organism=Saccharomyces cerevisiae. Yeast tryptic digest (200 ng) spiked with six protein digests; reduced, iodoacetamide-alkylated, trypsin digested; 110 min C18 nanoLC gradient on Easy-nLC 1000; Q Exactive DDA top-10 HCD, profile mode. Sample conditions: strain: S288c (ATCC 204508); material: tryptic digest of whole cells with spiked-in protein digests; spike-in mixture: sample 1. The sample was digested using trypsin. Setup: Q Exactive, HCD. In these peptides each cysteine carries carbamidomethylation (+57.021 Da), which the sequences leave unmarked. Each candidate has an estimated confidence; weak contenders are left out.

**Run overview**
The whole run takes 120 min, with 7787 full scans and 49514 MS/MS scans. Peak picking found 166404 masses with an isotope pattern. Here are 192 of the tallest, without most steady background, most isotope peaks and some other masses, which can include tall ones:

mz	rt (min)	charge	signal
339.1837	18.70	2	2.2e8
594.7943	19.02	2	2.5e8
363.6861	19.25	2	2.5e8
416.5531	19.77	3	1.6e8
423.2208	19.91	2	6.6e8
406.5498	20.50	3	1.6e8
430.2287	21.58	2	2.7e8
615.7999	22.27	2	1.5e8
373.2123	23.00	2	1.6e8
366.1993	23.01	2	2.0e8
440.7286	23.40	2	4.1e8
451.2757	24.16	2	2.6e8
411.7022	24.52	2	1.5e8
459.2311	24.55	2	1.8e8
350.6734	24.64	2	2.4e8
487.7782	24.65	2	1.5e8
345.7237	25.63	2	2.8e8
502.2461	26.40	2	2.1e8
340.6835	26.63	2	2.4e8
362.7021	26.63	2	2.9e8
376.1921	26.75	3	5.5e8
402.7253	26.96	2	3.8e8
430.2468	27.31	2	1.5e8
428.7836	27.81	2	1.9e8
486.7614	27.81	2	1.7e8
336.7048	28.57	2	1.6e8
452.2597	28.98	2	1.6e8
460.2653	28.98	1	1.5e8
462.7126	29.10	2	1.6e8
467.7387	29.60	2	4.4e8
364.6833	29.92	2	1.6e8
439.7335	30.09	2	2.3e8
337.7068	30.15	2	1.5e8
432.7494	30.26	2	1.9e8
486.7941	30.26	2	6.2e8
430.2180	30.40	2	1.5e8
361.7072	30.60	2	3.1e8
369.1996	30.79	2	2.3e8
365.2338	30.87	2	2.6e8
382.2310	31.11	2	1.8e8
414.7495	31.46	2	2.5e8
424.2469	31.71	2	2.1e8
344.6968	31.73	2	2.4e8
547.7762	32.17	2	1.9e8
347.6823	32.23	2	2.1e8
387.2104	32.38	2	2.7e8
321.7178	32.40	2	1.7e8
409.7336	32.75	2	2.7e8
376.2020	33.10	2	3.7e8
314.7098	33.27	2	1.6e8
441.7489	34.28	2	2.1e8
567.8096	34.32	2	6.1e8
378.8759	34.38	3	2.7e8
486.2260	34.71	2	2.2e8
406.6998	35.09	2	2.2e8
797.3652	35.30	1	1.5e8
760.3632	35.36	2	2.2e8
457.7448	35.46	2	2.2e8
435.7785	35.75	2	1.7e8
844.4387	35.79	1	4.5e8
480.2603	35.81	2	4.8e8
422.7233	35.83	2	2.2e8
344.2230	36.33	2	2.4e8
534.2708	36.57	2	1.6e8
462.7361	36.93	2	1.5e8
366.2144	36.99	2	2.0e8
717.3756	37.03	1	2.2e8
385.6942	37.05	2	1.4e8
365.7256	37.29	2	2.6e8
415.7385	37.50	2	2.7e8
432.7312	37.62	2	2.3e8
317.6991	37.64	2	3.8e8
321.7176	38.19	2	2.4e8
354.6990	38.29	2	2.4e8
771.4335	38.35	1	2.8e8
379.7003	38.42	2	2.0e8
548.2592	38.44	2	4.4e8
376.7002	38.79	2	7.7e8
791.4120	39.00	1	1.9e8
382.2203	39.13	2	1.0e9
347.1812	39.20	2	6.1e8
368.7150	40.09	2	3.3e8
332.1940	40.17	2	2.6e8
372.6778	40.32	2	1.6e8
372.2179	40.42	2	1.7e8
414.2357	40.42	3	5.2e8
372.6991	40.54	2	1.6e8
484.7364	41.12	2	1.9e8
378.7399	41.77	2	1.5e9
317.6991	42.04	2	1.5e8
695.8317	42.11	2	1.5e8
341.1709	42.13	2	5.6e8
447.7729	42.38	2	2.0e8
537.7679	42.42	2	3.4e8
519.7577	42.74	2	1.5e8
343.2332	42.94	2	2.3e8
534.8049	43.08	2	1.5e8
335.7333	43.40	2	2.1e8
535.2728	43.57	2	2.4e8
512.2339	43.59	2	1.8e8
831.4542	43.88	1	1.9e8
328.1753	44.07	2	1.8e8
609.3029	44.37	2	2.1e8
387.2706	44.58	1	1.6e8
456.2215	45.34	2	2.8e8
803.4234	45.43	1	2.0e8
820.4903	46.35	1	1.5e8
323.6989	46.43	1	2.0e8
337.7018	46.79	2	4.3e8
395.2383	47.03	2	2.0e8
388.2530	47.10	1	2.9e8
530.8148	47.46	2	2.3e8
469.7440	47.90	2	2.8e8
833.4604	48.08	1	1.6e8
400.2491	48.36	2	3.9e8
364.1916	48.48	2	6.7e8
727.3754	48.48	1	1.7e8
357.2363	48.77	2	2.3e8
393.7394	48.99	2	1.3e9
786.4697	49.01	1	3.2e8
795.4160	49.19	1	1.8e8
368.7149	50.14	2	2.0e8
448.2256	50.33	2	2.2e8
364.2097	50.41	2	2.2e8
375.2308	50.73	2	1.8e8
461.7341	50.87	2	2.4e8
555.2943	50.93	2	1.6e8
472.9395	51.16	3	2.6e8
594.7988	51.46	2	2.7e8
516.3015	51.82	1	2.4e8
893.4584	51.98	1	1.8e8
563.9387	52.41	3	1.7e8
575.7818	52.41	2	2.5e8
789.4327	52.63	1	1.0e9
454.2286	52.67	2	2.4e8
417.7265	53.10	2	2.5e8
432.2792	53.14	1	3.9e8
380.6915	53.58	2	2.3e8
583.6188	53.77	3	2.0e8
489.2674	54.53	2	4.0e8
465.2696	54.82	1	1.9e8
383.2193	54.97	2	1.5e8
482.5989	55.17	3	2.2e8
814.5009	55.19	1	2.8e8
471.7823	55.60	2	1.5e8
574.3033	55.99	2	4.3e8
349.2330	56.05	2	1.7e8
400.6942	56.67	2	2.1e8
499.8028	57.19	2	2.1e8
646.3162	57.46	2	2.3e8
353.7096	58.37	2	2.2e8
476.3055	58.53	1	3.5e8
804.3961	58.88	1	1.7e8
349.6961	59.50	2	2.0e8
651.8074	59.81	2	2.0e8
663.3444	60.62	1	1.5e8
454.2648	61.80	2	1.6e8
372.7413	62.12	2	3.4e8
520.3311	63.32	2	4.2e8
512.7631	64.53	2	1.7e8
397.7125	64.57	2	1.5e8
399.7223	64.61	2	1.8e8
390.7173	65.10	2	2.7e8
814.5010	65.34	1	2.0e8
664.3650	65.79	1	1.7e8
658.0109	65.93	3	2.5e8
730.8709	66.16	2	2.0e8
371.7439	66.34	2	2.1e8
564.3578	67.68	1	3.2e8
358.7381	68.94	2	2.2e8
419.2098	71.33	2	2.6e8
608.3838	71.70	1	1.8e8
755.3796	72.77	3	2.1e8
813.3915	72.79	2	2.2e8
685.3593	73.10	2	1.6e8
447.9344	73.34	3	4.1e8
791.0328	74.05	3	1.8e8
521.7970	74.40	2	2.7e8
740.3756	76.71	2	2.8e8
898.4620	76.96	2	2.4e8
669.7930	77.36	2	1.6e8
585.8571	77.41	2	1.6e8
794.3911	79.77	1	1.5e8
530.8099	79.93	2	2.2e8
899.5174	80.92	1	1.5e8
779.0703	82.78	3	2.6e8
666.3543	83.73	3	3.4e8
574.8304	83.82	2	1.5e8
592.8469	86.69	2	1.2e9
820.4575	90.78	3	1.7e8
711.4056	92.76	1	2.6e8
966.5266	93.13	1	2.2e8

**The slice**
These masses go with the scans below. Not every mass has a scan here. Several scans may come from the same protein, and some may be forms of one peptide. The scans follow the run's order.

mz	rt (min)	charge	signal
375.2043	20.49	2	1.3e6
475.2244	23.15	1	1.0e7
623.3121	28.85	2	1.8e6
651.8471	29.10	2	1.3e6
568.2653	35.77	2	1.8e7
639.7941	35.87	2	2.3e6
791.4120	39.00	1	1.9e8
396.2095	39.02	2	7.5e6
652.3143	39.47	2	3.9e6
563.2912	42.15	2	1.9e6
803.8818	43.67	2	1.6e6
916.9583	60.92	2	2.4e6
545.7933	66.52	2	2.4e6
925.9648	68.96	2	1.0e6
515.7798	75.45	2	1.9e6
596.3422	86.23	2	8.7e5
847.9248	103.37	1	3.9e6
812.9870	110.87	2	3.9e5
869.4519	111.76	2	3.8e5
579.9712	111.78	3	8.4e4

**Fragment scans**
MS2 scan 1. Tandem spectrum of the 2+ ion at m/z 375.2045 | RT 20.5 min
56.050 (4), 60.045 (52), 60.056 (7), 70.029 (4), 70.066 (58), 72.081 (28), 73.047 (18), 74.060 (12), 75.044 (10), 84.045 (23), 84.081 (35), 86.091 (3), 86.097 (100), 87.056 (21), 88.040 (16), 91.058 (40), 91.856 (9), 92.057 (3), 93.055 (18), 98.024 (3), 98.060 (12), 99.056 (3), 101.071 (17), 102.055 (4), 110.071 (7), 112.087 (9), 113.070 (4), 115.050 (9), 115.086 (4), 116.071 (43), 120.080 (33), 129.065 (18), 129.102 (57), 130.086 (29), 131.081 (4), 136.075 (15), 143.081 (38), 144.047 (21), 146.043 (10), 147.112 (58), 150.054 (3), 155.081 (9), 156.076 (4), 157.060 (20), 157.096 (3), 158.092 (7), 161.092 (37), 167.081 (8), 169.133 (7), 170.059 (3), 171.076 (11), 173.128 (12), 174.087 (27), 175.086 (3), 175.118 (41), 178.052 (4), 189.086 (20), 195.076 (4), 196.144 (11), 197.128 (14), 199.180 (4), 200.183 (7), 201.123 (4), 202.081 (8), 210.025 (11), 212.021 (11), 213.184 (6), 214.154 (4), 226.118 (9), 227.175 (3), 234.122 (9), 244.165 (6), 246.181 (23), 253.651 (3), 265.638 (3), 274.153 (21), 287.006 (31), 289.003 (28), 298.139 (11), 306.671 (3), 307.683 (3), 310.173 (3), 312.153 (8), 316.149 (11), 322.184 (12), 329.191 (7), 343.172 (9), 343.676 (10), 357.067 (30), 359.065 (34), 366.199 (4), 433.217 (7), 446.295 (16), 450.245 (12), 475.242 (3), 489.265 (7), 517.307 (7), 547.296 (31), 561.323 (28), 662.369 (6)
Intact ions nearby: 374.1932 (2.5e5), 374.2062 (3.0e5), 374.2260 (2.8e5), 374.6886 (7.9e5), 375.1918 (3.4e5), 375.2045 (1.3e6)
Call: STDSIVK (confident)
Marked peaks: y1 +K (147.11) | y2 +V (246.18) | y4 +SI (446.30) | y5 +D (561.32) | y6 +T (662.37) | b2 +ST (189.09) | y1-H2O (129.10) | y1-NH3 (130.09) | b2-H2O (171.08) | a1 (60.05) | a2 (161.09) | p-H2O^2 (366.20) | internal-DSI-H2O (298.14) | internal-DSI (316.15) | V immonium (72.08) | T immonium (74.06) | K-NH3 immonium (84.08) | L/I immonium (86.10) | D immonium (88.04)

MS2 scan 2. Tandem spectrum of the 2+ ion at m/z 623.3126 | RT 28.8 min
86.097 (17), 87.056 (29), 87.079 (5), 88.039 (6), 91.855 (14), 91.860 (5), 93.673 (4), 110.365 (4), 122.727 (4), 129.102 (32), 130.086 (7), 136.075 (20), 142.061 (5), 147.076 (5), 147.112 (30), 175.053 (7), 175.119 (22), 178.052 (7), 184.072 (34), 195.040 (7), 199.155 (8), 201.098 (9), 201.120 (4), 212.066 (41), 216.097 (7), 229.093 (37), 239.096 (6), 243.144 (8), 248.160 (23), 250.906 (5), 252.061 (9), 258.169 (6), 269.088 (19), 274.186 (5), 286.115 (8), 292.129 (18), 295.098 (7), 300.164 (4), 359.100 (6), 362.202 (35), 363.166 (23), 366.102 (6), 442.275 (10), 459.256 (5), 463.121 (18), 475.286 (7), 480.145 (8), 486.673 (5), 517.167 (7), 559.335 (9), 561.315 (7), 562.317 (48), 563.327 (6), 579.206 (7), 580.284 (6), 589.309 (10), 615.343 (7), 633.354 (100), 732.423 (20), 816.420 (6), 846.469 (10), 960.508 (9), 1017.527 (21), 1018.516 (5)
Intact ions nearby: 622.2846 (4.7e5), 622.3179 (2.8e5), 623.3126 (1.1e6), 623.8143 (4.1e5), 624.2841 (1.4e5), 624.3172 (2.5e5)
Call: NNGNNVASLNTK (confident)
Marked peaks: y1 +K (147.11) | y2 +T (248.16) | y3 +N (362.20) | y4 +L (475.29) | y5 +S (562.32) | y6 +A (633.35) | y7 +V (732.42) | y8 +N (846.47) | y9 +N (960.51) | y10 +G (1017.53) | b2 +NN (229.09) | b3 +G (286.12) | y1-H2O (129.10) | y1-NH3 (130.09) | y6-H2O (615.34) | b2-NH3 (212.07) | b3-NH3 (269.09) | a1 (87.06) | a2 (201.10) | internal-NT (216.10) | L/I immonium (86.10)

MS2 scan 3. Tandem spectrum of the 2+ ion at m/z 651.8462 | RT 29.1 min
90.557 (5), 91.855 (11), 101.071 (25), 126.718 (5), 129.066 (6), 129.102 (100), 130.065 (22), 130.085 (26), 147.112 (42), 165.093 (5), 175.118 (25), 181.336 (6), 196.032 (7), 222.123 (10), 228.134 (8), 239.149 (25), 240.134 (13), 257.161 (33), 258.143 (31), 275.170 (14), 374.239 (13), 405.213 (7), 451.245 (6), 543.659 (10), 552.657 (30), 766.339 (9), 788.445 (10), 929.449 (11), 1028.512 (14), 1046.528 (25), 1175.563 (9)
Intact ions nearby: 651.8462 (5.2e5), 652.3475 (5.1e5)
Call: KQEEAETLVQK (confident)
Marked peaks: y1 +K (147.11) | y2 +Q (275.17) | y3 +V (374.24) | y7 (788.45) | y9 +EE (1046.53) | b2 +KQ (257.16) | b8 (929.45) | b9 +V (1028.51) | y1-H2O (129.10) | y1-NH3 (130.09) | y2-NH3 (258.14) | b2-H2O (239.15) | b2-NH3 (240.13) | internal-VQ (228.13) | Q immonium (101.07)

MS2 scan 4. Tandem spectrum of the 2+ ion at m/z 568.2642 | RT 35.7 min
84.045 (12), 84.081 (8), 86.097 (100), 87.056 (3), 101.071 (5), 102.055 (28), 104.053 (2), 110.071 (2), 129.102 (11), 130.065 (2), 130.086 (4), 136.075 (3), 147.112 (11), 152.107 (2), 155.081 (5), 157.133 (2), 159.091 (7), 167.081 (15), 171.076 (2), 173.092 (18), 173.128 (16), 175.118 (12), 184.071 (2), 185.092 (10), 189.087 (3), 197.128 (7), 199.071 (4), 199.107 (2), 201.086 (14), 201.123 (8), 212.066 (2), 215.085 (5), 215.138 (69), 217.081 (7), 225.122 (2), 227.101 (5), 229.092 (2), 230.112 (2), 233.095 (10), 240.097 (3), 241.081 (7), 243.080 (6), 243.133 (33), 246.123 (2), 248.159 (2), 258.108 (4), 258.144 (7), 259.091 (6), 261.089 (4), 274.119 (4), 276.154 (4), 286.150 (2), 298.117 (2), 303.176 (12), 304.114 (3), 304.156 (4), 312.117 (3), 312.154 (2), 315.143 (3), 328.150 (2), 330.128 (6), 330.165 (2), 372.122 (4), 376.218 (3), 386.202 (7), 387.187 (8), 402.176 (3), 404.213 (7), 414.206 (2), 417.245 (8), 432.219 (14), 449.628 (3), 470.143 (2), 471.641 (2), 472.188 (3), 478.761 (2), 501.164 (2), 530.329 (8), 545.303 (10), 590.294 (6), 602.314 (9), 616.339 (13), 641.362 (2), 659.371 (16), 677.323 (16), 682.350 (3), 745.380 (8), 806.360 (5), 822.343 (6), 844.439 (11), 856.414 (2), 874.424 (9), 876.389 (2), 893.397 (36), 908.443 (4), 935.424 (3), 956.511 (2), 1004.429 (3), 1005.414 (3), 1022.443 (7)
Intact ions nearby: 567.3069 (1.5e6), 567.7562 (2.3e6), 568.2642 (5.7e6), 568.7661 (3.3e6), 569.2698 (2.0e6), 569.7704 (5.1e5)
Call: LESESWQEK (confident)
Marked peaks: y1 +K (147.11) | y2 +E (276.15) | y3 +Q (404.21) | y4 +W (590.29) | y5 +S (677.32) | y6 +E (806.36) | y7 +S (893.40) | y8 +E (1022.44) | b2 +LE (243.13) | b3 +S (330.17) | y1-H2O (129.10) | y1-NH3 (130.09) | y2-H2O (258.14) | y3-H2O (386.20) | y3-NH3 (387.19) | y8-H2O (1004.43) | y8-NH3 (1005.41) | b2-H2O (225.12) | b3-H2O (312.15) | a2 (215.14) | internal-ES-CO (189.09) | internal-ES-H2O (199.07) | internal-ES (217.08) | internal-QE-CO (230.11) | internal-QE-H2O (240.10) | internal-SW-CO (246.12) | internal-QE (258.11) | internal-SW (274.12) | internal-SES (304.11) | internal-WQ (315.14) | internal-SWQ (402.18) | E-H2O immonium (84.05) | K-NH3 immonium (84.08) | L/I immonium (86.10) | Q immonium (101.07) | E immonium (102.06) | W immonium (159.09)

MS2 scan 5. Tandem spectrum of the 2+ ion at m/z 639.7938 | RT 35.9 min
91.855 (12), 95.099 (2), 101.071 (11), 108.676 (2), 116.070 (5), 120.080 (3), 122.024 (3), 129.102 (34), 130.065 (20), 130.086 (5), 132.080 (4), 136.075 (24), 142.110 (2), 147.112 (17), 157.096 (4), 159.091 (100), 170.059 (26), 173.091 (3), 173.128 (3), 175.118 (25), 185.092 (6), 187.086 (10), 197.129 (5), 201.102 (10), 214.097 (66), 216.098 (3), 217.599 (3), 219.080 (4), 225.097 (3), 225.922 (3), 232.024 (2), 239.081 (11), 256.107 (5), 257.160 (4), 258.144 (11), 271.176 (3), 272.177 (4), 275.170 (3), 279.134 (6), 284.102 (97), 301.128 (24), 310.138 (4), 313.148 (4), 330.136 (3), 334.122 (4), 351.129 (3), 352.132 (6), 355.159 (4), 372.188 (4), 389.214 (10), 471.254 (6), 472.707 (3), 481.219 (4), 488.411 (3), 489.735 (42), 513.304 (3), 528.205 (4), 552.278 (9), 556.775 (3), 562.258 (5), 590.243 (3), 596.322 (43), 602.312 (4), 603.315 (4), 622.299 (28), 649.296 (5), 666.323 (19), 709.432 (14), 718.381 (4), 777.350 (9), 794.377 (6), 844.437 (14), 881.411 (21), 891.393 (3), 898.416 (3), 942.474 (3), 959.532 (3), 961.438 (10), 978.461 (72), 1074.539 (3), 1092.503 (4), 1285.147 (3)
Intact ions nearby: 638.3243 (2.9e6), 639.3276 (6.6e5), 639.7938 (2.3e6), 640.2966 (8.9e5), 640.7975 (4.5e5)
Call: WNPSQNYNQK (confident)
Marked peaks: y1 +K (147.11) | y2 +Q (275.17) | y3 +N (389.21) | y4 +Y (552.28) | y5 +N (666.32) | y6 +Q (794.38) | y7 +S (881.41) | y8 +P (978.46) | y8^2 (489.74) | y9 +N (1092.50) | b2 +WN (301.13) | y1-H2O (129.10) | y1-NH3 (130.09) | y2-H2O (257.16) | y2-NH3 (258.14) | y3-NH3 (372.19) | y5-NH3 (649.30) | y6-NH3 (777.35) | y8-NH3 (961.44) | y8-NH3^2 (481.22) | b2-NH3 (284.10) | internal-PS-CO (157.10) | internal-PS (185.09) | internal-SQ (216.10) | internal-PSQ (313.15) | Q immonium (101.07) | Y immonium (136.08) | W immonium (159.09)

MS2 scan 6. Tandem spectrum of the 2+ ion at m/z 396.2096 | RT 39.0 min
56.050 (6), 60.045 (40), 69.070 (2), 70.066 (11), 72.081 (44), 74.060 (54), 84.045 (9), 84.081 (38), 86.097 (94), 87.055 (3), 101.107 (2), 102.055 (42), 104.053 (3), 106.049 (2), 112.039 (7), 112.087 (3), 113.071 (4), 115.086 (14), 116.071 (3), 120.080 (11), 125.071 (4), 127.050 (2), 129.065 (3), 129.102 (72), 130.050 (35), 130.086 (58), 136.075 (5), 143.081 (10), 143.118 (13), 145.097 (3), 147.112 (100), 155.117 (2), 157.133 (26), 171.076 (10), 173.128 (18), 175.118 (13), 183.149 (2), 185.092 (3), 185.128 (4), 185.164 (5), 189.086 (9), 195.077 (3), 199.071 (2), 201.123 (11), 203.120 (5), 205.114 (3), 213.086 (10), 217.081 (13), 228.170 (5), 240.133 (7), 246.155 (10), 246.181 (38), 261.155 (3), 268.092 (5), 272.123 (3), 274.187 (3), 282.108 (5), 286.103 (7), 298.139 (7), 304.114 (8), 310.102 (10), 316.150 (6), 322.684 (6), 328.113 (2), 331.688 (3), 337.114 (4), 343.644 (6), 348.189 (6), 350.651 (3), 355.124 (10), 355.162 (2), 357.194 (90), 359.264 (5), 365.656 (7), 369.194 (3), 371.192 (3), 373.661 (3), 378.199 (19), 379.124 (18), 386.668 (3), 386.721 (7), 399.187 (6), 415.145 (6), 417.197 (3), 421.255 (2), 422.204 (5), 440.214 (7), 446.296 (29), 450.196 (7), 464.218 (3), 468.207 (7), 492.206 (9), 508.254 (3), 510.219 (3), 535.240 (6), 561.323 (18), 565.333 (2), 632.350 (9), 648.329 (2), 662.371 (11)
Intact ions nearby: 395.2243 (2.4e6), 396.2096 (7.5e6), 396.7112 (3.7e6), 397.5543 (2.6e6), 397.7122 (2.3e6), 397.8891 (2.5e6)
Compared with scan 1, the neutral mass is about 42.01 Da heavier. Shared peaks include that scan's y1, y2, y4, y5 and y6.
Call: (+42.01)-STDSIVK (confident)
Marked peaks: y1 +K (147.11) | y2 +V (246.18) | y3 +I (359.26) | y4 +S (446.30) | y5 +D (561.32) | y6 +T (662.37) | y6^2 (331.69) | b1 +(+42.01)-S (130.05) | y1-H2O (129.10) | y1-NH3 (130.09) | y2-H2O (228.17) | y6-H2O^2 (322.68) | b2-H2O (213.09) | b3-H2O (328.11) | b4-H2O (415.15) | a1 (102.06) | internal-TDS-H2O (286.10) | internal-DSI-H2O (298.14) | internal-TDS (304.11) | internal-DSI (316.15) | internal-TDSI (417.20) | S immonium (60.05) | V immonium (72.08) | T immonium (74.06) | K-NH3 immonium (84.08) | L/I immonium (86.10) | K immonium (101.11)

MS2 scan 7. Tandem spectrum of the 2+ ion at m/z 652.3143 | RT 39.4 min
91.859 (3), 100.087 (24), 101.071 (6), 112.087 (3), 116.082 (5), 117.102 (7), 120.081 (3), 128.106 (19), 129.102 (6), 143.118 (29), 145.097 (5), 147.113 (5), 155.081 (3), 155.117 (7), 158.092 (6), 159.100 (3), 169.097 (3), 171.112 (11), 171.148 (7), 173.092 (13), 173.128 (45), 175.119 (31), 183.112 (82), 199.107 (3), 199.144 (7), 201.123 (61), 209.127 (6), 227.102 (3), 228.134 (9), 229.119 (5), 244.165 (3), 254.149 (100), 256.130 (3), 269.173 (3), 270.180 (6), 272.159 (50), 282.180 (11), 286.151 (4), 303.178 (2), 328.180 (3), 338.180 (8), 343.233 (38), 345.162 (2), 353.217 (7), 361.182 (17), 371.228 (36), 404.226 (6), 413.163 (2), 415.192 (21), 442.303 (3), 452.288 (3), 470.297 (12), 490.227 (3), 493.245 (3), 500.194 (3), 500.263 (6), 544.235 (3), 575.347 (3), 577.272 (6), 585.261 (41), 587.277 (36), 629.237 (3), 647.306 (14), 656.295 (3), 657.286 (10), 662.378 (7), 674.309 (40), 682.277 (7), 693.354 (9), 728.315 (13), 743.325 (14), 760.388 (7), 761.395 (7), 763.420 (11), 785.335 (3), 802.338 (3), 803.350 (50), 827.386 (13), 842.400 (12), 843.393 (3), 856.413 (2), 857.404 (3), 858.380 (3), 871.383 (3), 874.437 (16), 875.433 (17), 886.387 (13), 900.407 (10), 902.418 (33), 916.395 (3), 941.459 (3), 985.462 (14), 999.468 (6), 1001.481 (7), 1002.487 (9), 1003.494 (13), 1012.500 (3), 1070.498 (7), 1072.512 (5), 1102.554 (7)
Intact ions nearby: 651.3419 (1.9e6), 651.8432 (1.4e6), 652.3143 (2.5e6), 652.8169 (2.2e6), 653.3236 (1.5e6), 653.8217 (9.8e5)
Call: no peptide assigned

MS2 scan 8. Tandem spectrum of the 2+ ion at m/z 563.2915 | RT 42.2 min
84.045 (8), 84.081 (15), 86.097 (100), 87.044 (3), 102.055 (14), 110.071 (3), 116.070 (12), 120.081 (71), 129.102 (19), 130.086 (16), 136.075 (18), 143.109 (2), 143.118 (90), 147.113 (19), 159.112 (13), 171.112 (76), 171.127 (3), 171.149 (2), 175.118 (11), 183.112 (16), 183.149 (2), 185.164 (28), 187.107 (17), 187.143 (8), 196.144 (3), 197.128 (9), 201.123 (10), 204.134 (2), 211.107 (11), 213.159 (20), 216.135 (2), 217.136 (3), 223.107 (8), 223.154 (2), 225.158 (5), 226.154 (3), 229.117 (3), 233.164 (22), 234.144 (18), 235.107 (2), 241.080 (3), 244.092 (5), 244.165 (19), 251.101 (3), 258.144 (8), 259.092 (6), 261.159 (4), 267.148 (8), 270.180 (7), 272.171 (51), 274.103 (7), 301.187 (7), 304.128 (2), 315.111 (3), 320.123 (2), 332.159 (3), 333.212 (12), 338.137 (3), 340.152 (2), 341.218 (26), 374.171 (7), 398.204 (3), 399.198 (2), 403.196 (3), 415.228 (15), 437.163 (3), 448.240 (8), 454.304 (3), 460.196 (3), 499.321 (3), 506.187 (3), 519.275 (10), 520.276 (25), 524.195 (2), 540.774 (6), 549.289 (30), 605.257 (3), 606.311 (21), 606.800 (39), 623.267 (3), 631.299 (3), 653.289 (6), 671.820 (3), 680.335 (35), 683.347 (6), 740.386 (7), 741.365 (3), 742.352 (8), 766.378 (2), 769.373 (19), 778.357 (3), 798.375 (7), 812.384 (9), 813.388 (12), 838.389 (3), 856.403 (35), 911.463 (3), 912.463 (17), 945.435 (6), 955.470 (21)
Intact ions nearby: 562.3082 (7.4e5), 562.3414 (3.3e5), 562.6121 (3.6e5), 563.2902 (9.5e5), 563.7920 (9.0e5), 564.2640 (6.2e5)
Call: AVVSYSADVSK (confident)
Marked peaks: y1 +K (147.11) | y2 +S (234.14) | y3 +V (333.21) | y4 +D (448.24) | y5 +A (519.28) | y6 +S (606.31) | y7 +Y (769.37) | y8 +S (856.40) | y9 +V (955.47) | b2 +AV (171.11) | b3 +V (270.18) | b5 +SY (520.28) | y1-H2O (129.10) | y1-NH3 (130.09) | y2-H2O (216.14) | y8-H2O (838.39) | a2 (143.12) | internal-SAD (274.10) | internal-YSAD (437.16) | K-NH3 immonium (84.08) | Y immonium (136.08)

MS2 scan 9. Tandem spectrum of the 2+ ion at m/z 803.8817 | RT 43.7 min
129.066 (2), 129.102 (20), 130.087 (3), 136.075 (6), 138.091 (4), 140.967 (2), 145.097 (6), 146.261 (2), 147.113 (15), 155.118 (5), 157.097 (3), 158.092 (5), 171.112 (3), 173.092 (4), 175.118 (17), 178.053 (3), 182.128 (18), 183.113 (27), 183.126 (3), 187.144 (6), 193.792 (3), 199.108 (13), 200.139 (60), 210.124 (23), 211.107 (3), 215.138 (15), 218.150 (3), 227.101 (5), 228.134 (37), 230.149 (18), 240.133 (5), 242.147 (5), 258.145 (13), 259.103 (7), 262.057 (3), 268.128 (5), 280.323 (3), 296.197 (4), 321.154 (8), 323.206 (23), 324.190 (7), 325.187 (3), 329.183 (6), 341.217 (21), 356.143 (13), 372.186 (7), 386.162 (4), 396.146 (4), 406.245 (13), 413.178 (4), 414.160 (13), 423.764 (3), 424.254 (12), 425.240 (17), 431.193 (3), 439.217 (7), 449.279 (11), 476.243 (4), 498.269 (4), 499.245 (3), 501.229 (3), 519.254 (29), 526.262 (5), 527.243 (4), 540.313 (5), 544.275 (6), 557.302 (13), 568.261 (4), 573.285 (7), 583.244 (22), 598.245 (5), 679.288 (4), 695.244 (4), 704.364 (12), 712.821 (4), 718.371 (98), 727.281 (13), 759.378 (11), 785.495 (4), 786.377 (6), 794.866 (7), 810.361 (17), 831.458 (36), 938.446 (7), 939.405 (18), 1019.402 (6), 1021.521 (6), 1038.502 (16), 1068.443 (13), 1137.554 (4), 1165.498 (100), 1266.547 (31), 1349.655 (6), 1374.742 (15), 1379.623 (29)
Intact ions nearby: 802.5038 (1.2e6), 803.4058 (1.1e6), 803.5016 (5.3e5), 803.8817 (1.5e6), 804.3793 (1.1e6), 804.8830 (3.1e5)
Call: QVLTPEENQEYEK (confident)
Marked peaks: y1 +K (147.11) | y3 +YE (439.22) | y4 +E (568.26) | y6 +NQ (810.36) | y7 +E (939.41) | y8 +E (1068.44) | y9 +P (1165.50) | y10 +T (1266.55) | y11 +L (1379.62) | b2 +QV (228.13) | b3 +L (341.22) | y1-H2O (129.10) | y1-NH3 (130.09) | y2-H2O (258.15) | y5-NH3 (679.29) | b2-H2O (210.12) | b2-NH3 (211.11) | b3-H2O (323.21) | b3-NH3 (324.19) | b4-H2O (424.25) | b4-NH3 (425.24) | a2 (200.14) | internal-TP-CO (171.11) | internal-LT-CO (187.14) | internal-TP (199.11) | internal-LT (215.14) | internal-PE (227.10) | internal-PEE (356.14) | internal-PEENQ (598.25) | Y immonium (136.08)

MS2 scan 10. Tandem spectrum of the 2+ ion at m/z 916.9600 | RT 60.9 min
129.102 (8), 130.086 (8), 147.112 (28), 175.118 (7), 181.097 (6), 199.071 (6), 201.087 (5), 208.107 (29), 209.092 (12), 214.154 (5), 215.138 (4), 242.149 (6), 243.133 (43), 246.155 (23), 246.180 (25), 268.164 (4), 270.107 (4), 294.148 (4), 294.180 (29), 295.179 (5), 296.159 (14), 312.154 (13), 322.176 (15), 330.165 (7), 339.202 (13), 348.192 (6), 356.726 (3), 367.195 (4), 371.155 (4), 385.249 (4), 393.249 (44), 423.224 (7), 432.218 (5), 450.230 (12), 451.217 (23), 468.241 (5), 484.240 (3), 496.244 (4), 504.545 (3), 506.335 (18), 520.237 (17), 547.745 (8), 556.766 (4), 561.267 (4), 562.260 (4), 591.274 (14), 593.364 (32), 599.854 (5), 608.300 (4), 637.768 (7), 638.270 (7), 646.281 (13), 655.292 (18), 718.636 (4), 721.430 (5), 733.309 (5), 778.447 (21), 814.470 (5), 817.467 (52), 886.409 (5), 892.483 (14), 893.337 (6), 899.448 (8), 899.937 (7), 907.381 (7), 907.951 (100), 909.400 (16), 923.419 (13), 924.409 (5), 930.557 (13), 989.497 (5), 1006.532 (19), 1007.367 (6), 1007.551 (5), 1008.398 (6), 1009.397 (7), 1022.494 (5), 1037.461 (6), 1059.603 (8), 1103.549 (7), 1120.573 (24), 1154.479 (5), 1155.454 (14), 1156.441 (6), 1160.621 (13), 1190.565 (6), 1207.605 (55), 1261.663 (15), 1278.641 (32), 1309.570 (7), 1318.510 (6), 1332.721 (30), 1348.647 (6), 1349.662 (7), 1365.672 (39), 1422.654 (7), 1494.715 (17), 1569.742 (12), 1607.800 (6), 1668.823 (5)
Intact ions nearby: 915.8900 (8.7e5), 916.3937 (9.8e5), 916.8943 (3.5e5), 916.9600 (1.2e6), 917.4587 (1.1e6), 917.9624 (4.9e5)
Call: QPLESASNNNGQSLFVK (confident)
Marked peaks: y1 +K (147.11) | y2 +V (246.18) | y3 +F (393.25) | y4 +L (506.34) | y5 +S (593.36) | y7 +GQ (778.45) | y8 +N (892.48) | y9 +N (1006.53) | y10 +N (1120.57) | y11 +S (1207.61) | y12 +A (1278.64) | y13 +S (1365.67) | y14 +E (1494.72) | y15 +L (1607.80) | b3 +QPL (339.20) | b4 +E (468.24) | y1-H2O (129.10) | y1-NH3 (130.09) | y9-NH3 (989.50) | y10-NH3 (1103.55) | y13-NH3 (1348.65) | b2-H2O (208.11) | b2-NH3 (209.09) | b3-NH3 (322.18) | b4-H2O (450.23) | b4-NH3 (451.22) | b6-H2O (608.30) | b9-H2O (923.42) | b9-NH3 (924.41) | b10-H2O (1037.46) | b13-H2O (1309.57) | b14-H2O (1422.65) | p-H2O^2 (907.95) | internal-LE-CO (215.14) | internal-LE (243.13) | internal-LES-H2O (312.15) | internal-LES (330.17) | internal-SLF (348.19) | y13-NH3 isotope (1349.66)

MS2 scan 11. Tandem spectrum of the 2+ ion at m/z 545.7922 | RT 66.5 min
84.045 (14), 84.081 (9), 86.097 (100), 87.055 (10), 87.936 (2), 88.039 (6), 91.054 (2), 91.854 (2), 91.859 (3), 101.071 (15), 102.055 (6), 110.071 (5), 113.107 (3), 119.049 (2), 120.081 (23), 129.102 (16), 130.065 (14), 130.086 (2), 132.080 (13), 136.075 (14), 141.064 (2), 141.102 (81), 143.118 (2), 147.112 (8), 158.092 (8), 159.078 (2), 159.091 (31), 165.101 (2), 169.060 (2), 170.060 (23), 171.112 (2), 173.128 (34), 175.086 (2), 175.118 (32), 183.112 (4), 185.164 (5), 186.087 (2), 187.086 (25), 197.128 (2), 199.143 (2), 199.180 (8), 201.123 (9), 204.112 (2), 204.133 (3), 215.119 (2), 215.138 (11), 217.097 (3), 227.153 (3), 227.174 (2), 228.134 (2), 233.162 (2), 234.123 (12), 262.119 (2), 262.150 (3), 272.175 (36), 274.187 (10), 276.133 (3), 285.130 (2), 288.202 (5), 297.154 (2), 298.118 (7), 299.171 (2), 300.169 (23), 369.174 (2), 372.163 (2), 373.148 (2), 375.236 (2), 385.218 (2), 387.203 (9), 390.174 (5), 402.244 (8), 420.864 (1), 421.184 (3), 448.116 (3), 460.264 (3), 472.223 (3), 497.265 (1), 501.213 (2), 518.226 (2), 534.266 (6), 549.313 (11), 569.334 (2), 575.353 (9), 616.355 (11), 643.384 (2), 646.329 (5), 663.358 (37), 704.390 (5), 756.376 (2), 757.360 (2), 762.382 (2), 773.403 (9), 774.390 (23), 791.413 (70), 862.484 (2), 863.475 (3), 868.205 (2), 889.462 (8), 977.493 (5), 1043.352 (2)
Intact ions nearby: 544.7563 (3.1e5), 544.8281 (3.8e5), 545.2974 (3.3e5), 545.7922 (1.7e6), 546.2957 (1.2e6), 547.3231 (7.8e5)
Call: LWQNFQVR (confident)
Marked peaks: y1 +R (175.12) | y2 +V (274.19) | y3 +Q (402.24) | y4 +F (549.31) | y5 +N (663.36) | y6 +Q (791.41) | y7 +W (977.49) | b2 +LW (300.17) | y1-NH3 (158.09) | y3-NH3 (385.22) | y5-NH3 (646.33) | y6-NH3 (774.39) | a2 (272.18) | internal-QV (228.13) | internal-NF-CO (234.12) | internal-NF (262.12) | internal-FQ (276.13) | internal-QNF (390.17) | Q-NH3 immonium (84.05) | L/I immonium (86.10) | N immonium (87.06) | Q immonium (101.07) | F immonium (120.08) | W immonium (159.09)

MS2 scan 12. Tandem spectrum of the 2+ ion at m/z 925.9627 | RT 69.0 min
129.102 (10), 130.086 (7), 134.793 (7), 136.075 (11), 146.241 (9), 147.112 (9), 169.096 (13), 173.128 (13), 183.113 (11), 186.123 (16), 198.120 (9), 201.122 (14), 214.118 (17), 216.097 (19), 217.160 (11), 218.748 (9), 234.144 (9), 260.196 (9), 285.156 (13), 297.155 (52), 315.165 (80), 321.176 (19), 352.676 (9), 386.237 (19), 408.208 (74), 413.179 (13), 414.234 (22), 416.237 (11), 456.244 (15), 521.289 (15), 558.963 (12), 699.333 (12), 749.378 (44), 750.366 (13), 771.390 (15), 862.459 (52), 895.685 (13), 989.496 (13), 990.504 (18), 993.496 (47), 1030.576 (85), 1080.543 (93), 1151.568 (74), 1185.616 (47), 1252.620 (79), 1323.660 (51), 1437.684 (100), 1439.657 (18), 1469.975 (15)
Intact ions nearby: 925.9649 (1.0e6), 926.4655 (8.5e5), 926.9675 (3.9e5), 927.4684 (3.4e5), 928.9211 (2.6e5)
Call: VTNVNATASMLNNISSSK (confident)
Marked peaks: y1 +K (147.11) | y2 +S (234.14) | y3 +S (321.18) | y4 +S (408.21) | y5 +I (521.29) | y7 +NN (749.38) | y8 +L (862.46) | y9 +M (993.50) | y10 +S (1080.54) | y11 +A (1151.57) | y12 +T (1252.62) | y13 +A (1323.66) | y14 +N (1437.68) | b2 +VT (201.12) | b3 +N (315.17) | b4 +V (414.23) | b8 (771.39) | y1-H2O (129.10) | y1-NH3 (130.09) | b2-H2O (183.11) | b3-H2O (297.16) | a2 (173.13) | a4 (386.24) | internal-NV-CO (186.12) | internal-NV (214.12) | internal-TN (216.10) | internal-VNA (285.16)

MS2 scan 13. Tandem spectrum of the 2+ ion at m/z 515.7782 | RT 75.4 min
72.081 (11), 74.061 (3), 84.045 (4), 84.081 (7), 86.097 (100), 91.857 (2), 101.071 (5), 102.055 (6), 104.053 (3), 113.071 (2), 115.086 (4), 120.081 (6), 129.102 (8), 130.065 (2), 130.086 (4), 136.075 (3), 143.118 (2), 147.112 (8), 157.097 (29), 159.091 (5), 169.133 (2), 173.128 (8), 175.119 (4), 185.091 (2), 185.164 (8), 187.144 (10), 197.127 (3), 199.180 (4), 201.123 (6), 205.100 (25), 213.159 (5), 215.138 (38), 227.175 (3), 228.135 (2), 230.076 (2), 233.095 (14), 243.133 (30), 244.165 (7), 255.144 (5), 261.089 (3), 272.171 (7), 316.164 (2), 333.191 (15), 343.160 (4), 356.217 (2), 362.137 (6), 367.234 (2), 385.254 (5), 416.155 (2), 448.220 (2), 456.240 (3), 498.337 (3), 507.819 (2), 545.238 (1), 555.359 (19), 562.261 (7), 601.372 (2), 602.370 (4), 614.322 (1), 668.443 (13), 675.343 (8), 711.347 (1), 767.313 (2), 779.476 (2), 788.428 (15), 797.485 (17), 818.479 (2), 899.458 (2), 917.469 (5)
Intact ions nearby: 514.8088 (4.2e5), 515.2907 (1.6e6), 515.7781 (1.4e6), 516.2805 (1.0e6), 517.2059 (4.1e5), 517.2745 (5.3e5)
Call: IELLNDWK (probable)
Marked peaks: y1 +K (147.11) | y2 +W (333.19) | y3 +D (448.22) | y4 +N (562.26) | y5 +L (675.34) | y6 +L (788.43) | y7 +E (917.47) | b2 +IE (243.13) | b3 +L (356.22) | y1-H2O (129.10) | y1-NH3 (130.09) | y2-NH3 (316.16) | y4-NH3 (545.24) | y7-H2O (899.46) | a2 (215.14) | internal-LL-CO (199.18) | internal-LL (227.18) | internal-LN (228.14) | internal-ND (230.08) | internal-LND (343.16) | internal-NDW (416.16) | internal-LLND (456.24) | E-H2O immonium (84.05) | K-NH3 immonium (84.08) | L/I immonium (86.10) | E immonium (102.06) | W immonium (159.09)

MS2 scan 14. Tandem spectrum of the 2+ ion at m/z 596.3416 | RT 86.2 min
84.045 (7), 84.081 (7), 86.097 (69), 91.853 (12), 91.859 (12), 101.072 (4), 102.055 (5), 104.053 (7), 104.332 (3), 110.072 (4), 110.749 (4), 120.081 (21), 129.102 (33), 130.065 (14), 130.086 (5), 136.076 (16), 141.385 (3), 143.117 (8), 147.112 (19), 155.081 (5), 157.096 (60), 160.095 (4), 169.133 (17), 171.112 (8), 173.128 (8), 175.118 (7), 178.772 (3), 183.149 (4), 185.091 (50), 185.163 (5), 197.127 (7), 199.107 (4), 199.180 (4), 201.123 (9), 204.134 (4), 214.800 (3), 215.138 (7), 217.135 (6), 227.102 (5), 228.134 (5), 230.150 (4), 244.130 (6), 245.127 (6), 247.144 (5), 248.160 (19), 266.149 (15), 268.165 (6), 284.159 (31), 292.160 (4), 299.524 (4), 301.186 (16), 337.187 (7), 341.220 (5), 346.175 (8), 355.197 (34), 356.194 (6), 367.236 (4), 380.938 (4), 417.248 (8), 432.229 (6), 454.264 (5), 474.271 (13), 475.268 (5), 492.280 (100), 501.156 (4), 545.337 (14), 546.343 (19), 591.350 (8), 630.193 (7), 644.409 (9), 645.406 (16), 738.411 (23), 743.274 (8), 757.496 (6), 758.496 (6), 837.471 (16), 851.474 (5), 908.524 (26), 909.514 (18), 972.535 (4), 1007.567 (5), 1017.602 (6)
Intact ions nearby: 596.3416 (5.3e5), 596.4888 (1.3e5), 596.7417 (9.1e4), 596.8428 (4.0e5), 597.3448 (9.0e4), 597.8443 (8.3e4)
Call: SPVAVFVPFTK (confident)
Marked peaks: y1 +K (147.11) | y2 +T (248.16) | y4 +PF (492.28) | y5 +V (591.35) | y6 +F (738.41) | y8 +AV (908.52) | b2 +SP (185.09) | b3 +V (284.16) | b4 +A (355.20) | b5 +V (454.26) | y1-H2O (129.10) | y1-NH3 (130.09) | y2-H2O (230.15) | y4-H2O (474.27) | b3-H2O (266.15) | b4-H2O (337.19) | a2 (157.10) | internal-VA-CO (143.12) | internal-PV-CO (169.13) | internal-VA (171.11) | internal-PV (197.13) | internal-PF-CO (217.14) | internal-PF (245.13) | internal-VF (247.14) | internal-PVA (268.17) | internal-PFT (346.18) | internal-VAVF (417.25) | K-NH3 immonium (84.08) | F immonium (120.08)

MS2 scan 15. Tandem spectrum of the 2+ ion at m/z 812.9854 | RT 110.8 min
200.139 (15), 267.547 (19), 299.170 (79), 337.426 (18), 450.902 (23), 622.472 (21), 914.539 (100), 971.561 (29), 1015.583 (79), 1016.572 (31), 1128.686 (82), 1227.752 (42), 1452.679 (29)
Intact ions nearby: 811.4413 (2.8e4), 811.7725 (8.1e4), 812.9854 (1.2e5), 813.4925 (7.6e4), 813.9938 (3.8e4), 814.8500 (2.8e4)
Call: LGQVVLTPLTFALPR (probable)
Marked peaks: y8 (914.54) | y9 +T (1015.58) | y10 +L (1128.69) | y11 +V (1227.75) | b3 +LGQ (299.17)

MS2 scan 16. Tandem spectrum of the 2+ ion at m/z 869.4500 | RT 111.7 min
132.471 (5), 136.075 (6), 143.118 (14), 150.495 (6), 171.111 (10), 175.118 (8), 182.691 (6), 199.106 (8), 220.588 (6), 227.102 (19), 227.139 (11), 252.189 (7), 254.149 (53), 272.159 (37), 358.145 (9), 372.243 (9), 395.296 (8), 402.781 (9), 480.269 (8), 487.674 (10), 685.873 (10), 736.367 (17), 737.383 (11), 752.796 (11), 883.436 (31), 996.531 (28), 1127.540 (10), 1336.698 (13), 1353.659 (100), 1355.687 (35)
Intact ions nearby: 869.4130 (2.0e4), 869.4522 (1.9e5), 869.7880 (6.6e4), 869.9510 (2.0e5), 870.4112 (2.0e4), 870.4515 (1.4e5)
Call: GLTLPEMIFGNNYIR (confident)
Marked peaks: y1 +R (175.12) | y6 (736.37) | y7 +F (883.44) | y8 +I (996.53) | y9 +M (1127.54) | y11 +PE (1353.66) | b2 +GL (171.11) | b3 +T (272.16) | b3-H2O (254.15) | a2 (143.12) | internal-PE-CO (199.11) | internal-PE (227.10) | Y immonium (136.08)

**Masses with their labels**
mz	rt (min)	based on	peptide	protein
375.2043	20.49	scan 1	STDSIVK	RPL14A (or a close relative)
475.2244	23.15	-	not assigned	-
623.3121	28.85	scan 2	NNGNNVASLNTK	TAF12
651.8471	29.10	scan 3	KQEEAETLVQK	RRB1
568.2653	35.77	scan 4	LESESWQEK	TPM2
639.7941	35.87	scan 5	WNPSQNYNQK	TAF12
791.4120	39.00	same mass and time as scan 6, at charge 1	(+42.01)-STDSIVK	RPL14A (or a close relative)
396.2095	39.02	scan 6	(+42.01)-STDSIVK	RPL14A (or a close relative)
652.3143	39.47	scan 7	not assigned	-
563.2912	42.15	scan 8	AVVSYSADVSK	PRO3
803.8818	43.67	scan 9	QVLTPEENQEYEK	TAF12
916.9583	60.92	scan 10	QPLESASNNNGQSLFVK	RFA2
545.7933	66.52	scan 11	LWQNFQVR	TAF12
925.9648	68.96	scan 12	VTNVNATASMLNNISSSK	TAF12
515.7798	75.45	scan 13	IELLNDWK	TAF12
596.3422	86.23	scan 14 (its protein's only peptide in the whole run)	SPVAVFVPFTK	ARP6 (rests on one peptide)
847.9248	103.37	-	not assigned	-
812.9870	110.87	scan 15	LGQVVLTPLTFALPR	RPL14A (or a close relative)
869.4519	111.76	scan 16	GLTLPEMIFGNNYIR	TIP41
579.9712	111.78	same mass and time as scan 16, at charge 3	GLTLPEMIFGNNYIR	TIP41

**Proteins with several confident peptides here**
- Scans 1, 6 and 15: 2 peptides of Large ribosomal subunit protein eL14A (RPL14A, P36105). These scans cover residues 2-8 and 60-74 of its 138 residues. Each could also come from a close relative.
- Scans 2, 5, 9, 11, 12 and 13: 6 peptides of SAGA complex/transcription factor TFIID complex subunit TAF12 (TAF12, Q03761). These scans cover residues 138-158, 197-204, 334-351, 504-513 and 527-538 of its 539 residues.